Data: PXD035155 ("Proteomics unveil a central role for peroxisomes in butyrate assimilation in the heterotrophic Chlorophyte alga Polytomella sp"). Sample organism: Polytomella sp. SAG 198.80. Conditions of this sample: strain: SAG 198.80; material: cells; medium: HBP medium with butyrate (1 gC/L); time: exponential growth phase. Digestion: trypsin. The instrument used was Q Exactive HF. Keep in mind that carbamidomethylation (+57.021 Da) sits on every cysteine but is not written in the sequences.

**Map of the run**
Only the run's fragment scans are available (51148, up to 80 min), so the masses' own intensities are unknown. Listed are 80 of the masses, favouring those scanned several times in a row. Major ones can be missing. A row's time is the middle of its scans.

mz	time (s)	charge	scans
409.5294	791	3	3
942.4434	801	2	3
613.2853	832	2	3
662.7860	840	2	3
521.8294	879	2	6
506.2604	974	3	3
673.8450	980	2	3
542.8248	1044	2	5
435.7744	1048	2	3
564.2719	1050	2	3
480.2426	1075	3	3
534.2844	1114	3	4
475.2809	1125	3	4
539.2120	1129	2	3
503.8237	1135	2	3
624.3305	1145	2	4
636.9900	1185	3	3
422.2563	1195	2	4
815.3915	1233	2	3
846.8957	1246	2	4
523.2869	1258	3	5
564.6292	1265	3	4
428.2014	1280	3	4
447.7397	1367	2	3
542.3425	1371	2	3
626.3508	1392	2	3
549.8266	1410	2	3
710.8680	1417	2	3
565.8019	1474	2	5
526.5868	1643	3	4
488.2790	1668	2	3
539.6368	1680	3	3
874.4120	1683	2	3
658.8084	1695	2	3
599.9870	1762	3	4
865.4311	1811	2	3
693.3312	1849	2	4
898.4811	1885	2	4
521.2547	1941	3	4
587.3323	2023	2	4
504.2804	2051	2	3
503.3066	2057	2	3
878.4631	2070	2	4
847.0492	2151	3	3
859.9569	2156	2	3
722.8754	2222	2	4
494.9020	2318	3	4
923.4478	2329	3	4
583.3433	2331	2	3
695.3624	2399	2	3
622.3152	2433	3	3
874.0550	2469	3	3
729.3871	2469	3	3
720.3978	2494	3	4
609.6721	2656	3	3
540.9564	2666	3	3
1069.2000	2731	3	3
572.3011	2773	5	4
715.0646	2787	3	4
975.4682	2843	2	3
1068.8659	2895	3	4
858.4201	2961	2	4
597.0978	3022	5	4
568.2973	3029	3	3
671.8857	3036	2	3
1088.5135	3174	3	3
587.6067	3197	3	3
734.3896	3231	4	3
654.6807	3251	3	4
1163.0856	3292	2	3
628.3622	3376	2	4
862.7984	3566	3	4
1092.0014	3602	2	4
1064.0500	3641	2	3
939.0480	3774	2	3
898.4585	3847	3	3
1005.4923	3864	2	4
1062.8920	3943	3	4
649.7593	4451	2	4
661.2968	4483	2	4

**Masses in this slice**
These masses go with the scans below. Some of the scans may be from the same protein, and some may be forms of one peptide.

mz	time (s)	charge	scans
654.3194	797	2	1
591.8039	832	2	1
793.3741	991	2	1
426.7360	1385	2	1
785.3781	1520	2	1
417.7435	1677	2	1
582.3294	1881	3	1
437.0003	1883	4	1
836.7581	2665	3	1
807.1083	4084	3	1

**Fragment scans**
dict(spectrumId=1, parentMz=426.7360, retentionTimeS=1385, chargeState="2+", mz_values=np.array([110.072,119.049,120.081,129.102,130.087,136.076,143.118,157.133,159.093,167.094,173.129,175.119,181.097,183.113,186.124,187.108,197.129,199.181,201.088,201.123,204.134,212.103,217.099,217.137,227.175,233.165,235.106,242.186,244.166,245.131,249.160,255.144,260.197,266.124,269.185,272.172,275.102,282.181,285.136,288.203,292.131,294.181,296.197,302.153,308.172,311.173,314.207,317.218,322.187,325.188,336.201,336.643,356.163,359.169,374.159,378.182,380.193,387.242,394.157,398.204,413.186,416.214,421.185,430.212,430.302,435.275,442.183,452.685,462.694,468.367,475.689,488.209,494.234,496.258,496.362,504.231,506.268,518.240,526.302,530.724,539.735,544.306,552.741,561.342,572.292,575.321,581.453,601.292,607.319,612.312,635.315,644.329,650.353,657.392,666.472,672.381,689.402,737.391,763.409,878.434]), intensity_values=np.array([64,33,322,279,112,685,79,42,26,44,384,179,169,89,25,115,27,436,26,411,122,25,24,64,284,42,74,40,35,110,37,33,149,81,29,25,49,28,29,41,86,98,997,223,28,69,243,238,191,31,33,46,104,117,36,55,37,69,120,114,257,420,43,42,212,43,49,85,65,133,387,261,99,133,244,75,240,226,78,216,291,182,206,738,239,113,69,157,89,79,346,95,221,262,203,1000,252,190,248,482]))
Putative peptide: YQMLGLK, probability 99%
Assignments: y2+ at 260.197; y3+ at 317.218; y4+ at 430.302; y5+ at 561.342; y6+ at 689.402; b2+ at 292.131; y1-H2O+ at 129.102; y1-NH3+ at 130.087; y2-H2O+ at 242.186; y6-NH3+ at 672.381; b2-NH3+ at 275.102; b4-H2O+ at 518.240; internal MLG at 302.153; internal QMLG at 430.212; immonium Y at 136.076

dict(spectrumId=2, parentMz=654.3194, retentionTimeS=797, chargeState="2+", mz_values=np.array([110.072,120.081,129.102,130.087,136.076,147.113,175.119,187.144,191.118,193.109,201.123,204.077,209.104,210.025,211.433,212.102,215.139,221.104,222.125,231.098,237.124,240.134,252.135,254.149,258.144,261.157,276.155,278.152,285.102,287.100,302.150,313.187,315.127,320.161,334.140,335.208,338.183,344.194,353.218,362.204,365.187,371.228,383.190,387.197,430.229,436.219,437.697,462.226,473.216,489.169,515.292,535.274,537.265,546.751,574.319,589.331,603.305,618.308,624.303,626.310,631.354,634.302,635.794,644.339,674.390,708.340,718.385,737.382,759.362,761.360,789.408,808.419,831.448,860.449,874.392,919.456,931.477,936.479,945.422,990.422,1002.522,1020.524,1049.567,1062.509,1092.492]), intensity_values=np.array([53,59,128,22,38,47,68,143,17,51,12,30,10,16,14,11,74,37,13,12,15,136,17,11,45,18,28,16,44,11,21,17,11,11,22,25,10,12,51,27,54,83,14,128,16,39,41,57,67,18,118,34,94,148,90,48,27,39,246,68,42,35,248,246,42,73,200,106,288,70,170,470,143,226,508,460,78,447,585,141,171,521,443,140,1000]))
Putative peptide: TLFADDEKPDR with an M+1 precursor, probability 99%
Assignments: y1+ at 175.119; y3+ at 387.197; y4+ at 515.292; y5+ at 644.339; y6+ at 759.362; y7+ at 874.392; y7++ at 437.697; y8+ at 945.422; y8++ at 473.216; y9+ at 1092.492; y9++ at 546.751; b2+ at 215.139; b3+ at 362.204; b3-H2O+ at 344.194; a2+ at 187.144; internal FAD at 334.140; immonium F at 120.081

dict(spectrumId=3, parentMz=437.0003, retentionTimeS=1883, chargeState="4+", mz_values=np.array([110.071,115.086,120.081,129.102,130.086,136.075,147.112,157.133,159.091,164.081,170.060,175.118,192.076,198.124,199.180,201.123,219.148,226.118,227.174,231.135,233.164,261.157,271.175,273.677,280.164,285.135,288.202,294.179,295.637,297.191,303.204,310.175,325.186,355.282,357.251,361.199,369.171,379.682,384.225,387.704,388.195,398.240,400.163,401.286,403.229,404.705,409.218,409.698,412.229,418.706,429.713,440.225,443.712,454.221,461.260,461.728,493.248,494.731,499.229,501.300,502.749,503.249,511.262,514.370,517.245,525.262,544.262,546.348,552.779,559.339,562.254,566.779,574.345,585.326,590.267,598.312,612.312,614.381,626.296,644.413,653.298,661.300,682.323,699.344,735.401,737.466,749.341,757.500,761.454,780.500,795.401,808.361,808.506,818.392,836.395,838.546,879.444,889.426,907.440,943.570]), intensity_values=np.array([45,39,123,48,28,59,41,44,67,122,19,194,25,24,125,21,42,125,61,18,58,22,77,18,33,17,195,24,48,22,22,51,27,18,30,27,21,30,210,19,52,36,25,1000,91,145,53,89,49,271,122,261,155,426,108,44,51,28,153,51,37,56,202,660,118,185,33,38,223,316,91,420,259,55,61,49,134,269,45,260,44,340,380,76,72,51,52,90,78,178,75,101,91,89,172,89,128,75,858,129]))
Putative peptide: VFHDISHAPQVLLLR, probability 99%
Assignments: y1+ at 175.118; y2+ at 288.202; y3+ at 401.286; y4+ at 514.370; y7+ at 838.546; b4+ at 499.229; b5+ at 612.312; b6+ at 699.344; b7+ at 836.395; b7++ at 418.706; b8+ at 907.440; b8++ at 454.221; b9++ at 502.749; b10++ at 566.779; y2-NH3+ at 271.175; b7-H2O+ at 818.392; b7-H2O++ at 409.698; b8-H2O+ at 889.426; a2+ at 219.148; a8+ at 879.444; internal PQ-CO at 198.124; internal LL-CO at 199.180; internal IS at 201.123; internal PQ at 226.118; internal LL at 227.174; internal FH at 285.135; internal PQV at 325.186; internal FHD at 400.163; internal ISHA at 409.218; immonium H at 110.071; immonium F at 120.081

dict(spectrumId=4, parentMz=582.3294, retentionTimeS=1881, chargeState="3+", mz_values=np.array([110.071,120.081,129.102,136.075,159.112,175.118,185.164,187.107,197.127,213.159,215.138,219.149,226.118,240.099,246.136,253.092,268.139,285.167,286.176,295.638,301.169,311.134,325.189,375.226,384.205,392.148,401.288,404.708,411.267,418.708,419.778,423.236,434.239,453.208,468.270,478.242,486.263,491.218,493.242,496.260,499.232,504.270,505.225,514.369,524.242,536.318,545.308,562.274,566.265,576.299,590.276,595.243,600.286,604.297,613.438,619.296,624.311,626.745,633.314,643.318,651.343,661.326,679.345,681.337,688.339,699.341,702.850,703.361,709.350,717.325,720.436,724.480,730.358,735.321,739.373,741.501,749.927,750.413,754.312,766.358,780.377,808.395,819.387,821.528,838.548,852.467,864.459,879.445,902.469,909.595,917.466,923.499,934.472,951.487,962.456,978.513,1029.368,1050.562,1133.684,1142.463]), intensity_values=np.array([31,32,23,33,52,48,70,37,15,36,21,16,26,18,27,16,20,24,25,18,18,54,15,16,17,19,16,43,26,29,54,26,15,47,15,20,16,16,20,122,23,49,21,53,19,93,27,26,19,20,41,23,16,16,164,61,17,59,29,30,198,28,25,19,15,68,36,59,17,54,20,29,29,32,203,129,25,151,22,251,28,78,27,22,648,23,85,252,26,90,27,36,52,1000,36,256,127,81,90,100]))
Same neutral mass as scan 3, in a different charge state and at about the same time. Shared peaks include scan 3's b4+, b6+, b7++, y1+, y3+, y4+ and y7+.
Putative peptide: VFHDISHAPQVLLLR, probability 90%
Assignments: y1+ at 175.118; y3+ at 401.288; y4+ at 514.369; y5+ at 613.438; y6+ at 741.501; y7+ at 838.548; y7++ at 419.778; y8+ at 909.595; y10+ at 1133.684; y13++ at 749.927; b3+ at 384.205; b4+ at 499.232; b6+ at 699.341; b7++ at 418.708; y6-NH3+ at 724.480; y7-NH3+ at 821.528; y7-NH3++ at 411.267; b6-H2O+ at 681.337; a2+ at 219.149; internal PQV at 325.189; internal HDIS at 453.208; immonium H at 110.071; immonium F at 120.081

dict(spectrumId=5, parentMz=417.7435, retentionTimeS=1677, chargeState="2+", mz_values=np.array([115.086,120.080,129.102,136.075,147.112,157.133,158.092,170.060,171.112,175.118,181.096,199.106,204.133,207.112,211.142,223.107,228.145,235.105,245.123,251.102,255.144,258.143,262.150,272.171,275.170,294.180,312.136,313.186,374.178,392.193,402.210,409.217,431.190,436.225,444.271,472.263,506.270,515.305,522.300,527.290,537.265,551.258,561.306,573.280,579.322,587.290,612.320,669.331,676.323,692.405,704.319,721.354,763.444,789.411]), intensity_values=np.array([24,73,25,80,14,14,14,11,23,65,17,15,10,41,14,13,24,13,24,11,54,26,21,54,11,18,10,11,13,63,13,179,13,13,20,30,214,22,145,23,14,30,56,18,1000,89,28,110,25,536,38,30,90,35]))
Putative peptide: AALGIFSR, probability 99%
Assignments: y1+ at 175.118; y2+ at 262.150; y3+ at 409.217; y4+ at 522.300; y5+ at 579.322; y6+ at 692.405; y7+ at 763.444; b4+ at 313.186; y1-NH3+ at 158.092; y2-NH3+ at 245.123; y3-NH3+ at 392.193; a2+ at 115.086; internal LG at 171.112; internal FS-CO at 207.112; internal FS at 235.105; immonium F at 120.080

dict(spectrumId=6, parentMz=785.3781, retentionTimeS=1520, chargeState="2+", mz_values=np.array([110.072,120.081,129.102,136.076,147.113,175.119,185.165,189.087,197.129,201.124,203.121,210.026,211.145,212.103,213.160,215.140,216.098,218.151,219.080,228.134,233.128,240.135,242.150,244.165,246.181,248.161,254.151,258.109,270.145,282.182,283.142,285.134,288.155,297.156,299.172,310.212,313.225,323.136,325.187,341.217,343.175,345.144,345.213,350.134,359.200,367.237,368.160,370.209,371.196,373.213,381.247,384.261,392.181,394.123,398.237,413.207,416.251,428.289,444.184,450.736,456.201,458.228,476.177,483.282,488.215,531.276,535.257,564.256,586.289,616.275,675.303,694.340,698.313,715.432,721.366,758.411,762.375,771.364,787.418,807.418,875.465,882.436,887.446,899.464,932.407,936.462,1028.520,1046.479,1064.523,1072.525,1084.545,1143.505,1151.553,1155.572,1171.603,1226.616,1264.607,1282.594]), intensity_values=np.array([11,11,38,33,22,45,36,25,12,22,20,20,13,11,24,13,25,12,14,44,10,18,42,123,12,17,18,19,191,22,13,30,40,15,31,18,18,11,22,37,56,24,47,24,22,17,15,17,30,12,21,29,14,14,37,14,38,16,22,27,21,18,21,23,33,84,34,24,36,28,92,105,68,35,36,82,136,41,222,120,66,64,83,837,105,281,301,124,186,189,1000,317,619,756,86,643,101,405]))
Putative peptide: STVMSQELYDATPK, probability 99%
Assignments: y1+ at 147.113; y2+ at 244.165; y3+ at 345.213; y4+ at 416.251; y5+ at 531.276; y6+ at 694.340; y7+ at 807.418; y8+ at 936.462; y9+ at 1064.523; y10+ at 1151.553; y11+ at 1282.594; b2+ at 189.087; b3+ at 288.155; y1-H2O+ at 129.102; y4-H2O+ at 398.237; b3-H2O+ at 270.145; b5-H2O+ at 488.215; b6-H2O+ at 616.275; internal YDA at 350.134; internal LYD at 392.181; internal SQEL at 458.228; internal MSQE at 476.177; immonium Y at 136.076

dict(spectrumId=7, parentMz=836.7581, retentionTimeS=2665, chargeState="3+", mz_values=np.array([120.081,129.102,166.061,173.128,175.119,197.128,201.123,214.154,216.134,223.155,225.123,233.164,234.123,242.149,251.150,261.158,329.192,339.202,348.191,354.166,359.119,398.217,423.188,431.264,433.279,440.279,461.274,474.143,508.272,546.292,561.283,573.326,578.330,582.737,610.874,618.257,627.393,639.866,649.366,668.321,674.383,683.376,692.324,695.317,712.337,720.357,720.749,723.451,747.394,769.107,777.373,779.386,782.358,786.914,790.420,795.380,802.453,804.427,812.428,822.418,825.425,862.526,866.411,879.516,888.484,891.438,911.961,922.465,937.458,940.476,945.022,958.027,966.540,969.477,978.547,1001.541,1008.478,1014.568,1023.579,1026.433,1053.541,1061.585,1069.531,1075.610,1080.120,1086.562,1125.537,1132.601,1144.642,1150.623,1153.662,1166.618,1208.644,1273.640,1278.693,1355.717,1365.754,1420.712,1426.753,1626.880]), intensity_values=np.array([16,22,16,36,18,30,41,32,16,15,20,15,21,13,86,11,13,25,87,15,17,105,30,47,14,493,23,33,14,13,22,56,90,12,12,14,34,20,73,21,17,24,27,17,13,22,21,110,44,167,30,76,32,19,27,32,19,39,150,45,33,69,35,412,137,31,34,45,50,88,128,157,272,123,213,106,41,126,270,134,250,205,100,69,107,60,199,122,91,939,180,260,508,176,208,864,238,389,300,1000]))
Putative peptide: QLESIDNEDVSKPLQYAFGNLK, probability 99%
Assignments: y4+ at 431.264; y4++ at 216.134; y5+ at 578.330; y6+ at 649.366; y7+ at 812.428; y8+ at 940.476; y10+ at 1150.623; y11++ at 639.866; y12+ at 1365.754; y12++ at 683.376; y14++ at 790.420; y16++ at 911.961; y17++ at 969.477; y19++ at 1069.531; b2+ at 242.149; y1-H2O+ at 129.102; y12-H2O++ at 674.383; y20-NH3++ at 1125.537; b2-NH3+ at 225.123; b3-NH3+ at 354.166; b6-H2O+ at 668.321; b7-H2O+ at 782.358; b9-H2O+ at 1026.433; a2+ at 214.154; internal PLQ at 339.202; internal DNE at 359.119; internal DNED at 474.143; immonium F at 120.081
Likely co-fragmented peptide: TVFIIGATNRPDIIDPALLRPGR (3+), giving y1+ at 175.119; b2+ at 201.123; y3+ at 329.192; b3+ at 348.191; b4+ at 461.274; b15+ at 1626.880

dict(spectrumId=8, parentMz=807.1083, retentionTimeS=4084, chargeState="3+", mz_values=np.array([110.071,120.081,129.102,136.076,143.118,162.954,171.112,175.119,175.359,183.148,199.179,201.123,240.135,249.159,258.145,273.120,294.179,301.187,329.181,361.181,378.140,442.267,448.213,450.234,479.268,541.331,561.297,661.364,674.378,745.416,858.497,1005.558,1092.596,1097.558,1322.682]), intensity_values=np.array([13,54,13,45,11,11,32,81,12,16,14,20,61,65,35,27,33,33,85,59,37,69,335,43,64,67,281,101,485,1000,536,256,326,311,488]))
Putative peptide: VASVALSPITSATESFLAILSADR, probability 99%
Assignments: y1+ at 175.119; y3+ at 361.181; y4+ at 448.213; y5+ at 561.297; y6+ at 674.378; y7+ at 745.416; y8+ at 858.497; y9+ at 1005.558; y10+ at 1092.596; y12+ at 1322.682; b2+ at 171.112; b3+ at 258.145; b6+ at 541.331; y2-NH3+ at 273.120; y6-NH3++ at 329.181; b3-H2O+ at 240.135; a2+ at 143.118; internal LS at 201.123; immonium F at 120.081

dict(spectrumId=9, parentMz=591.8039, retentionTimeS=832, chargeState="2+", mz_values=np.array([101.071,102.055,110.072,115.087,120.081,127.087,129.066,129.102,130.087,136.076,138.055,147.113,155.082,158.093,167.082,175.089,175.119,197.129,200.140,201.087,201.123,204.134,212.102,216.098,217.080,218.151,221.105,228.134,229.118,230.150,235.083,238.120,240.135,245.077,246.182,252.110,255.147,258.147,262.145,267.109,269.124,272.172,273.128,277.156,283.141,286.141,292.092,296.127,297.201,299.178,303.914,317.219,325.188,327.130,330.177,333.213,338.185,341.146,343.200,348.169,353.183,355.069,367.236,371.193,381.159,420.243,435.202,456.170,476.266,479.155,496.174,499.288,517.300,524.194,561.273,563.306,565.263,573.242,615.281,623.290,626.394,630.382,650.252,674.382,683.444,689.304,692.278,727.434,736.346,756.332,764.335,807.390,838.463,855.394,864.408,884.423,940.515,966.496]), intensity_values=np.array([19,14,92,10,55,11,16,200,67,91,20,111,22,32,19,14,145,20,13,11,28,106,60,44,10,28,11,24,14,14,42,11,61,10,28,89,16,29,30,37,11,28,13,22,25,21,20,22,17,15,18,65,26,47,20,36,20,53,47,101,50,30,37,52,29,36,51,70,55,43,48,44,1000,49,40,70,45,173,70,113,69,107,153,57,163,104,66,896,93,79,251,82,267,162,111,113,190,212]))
Putative peptide: DPNEPIPSSVK, probability 99%
Assignments: y1+ at 147.113; y2+ at 246.182; y3+ at 333.213; y4+ at 420.243; y5+ at 517.300; y6+ at 630.382; y7+ at 727.434; b3+ at 327.130; b4+ at 456.170; y1-H2O+ at 129.102; y1-NH3+ at 130.087; y5-H2O+ at 499.288; y8-H2O+ at 838.463; internal PNE at 341.146; internal PSSV at 371.193; immonium E at 102.055

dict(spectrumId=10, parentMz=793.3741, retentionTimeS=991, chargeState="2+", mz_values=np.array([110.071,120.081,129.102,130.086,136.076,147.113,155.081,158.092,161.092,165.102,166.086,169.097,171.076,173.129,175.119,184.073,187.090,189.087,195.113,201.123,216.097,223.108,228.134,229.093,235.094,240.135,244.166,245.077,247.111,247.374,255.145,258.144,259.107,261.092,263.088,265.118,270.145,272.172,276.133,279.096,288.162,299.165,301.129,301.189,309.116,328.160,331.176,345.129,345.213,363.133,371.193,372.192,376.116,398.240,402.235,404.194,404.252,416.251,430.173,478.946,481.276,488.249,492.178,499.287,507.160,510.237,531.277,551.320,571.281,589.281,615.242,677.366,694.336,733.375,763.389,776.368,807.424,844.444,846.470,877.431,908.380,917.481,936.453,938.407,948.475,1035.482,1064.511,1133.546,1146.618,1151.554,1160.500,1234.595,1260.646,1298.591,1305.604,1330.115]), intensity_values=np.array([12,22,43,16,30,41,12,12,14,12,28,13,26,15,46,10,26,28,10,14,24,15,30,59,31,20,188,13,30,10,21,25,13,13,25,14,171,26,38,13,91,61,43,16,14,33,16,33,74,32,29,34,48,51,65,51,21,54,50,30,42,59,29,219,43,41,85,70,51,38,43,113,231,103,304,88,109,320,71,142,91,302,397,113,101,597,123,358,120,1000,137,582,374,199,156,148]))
Compared with scan 6, this peptide measures about 15.99 Da heavier. The peaks in common include that scan's y1+, y2+, y3+, y4+, y5+, y6+, y7+ and y10+. Shifted by that mass: scan 6's y11+ to 1298.591.
Putative peptide: STVM(+15.99)SQELYDATPK, probability 99%
Assignments: y1+ at 147.113; y2+ at 244.166; y3+ at 345.213; y4+ at 416.251; y5+ at 531.277; y6+ at 694.336; y7+ at 807.424; y10+ at 1151.554; y11+ at 1298.591; b2+ at 189.087; y1-H2O+ at 129.102; y1-NH3+ at 130.086; y4-H2O+ at 398.240; y10-H2O+ at 1133.546; y11-CH4SO+ at 1234.595; b2-H2O+ at 171.076; b3-H2O+ at 270.145; b4-CH4SO+ at 371.193; a2+ at 161.092; internal M(+15.99)SQ at 363.133; internal M(+15.99)SQE at 492.178; immonium Y at 136.076

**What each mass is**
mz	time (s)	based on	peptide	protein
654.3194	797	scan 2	TLFADDEKPDR with an M+1 precursor	ER membrane protein complex subunit 1 (A0A7S0YEE3)
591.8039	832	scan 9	DPNEPIPSSVK	ER membrane protein complex subunit 1 (A0A7S0YEE3)
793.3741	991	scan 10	STVM(+15.99)SQELYDATPK	ER membrane protein complex subunit 1 (A0A7S0YEE3)
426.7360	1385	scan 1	YQMLGLK	ER membrane protein complex subunit 1 (A0A7S0YEE3)
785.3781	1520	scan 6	STVMSQELYDATPK	ER membrane protein complex subunit 1 (A0A7S0YEE3)
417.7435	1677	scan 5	AALGIFSR	ER membrane protein complex subunit 1 (A0A7S0YEE3)
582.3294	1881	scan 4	VFHDISHAPQVLLLR	ER membrane protein complex subunit 1 (A0A7S0YEE3)
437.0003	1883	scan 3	VFHDISHAPQVLLLR	ER membrane protein complex subunit 1 (A0A7S0YEE3)
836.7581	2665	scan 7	QLESIDNEDVSKPLQYAFGNLK	ER membrane protein complex subunit 1 (A0A7S0YEE3)
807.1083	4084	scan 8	VASVALSPITSATESFLAILSADR	ER membrane protein complex subunit 1 (A0A7S0YEE3)

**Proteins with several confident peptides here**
- Scans 1, 2, 3, 4, 5, 6, 7, 8, 9 and 10: 8 peptides of ER membrane protein complex subunit 1 (PPAR00522_LOCUS2345, A0A7S0YEE3, Polytomella parva). These scans cover residues 153-174, 203-226, 384-391, 464-470, 538-548, 554-568, 750-760 and 846-859 of its 1042 residues.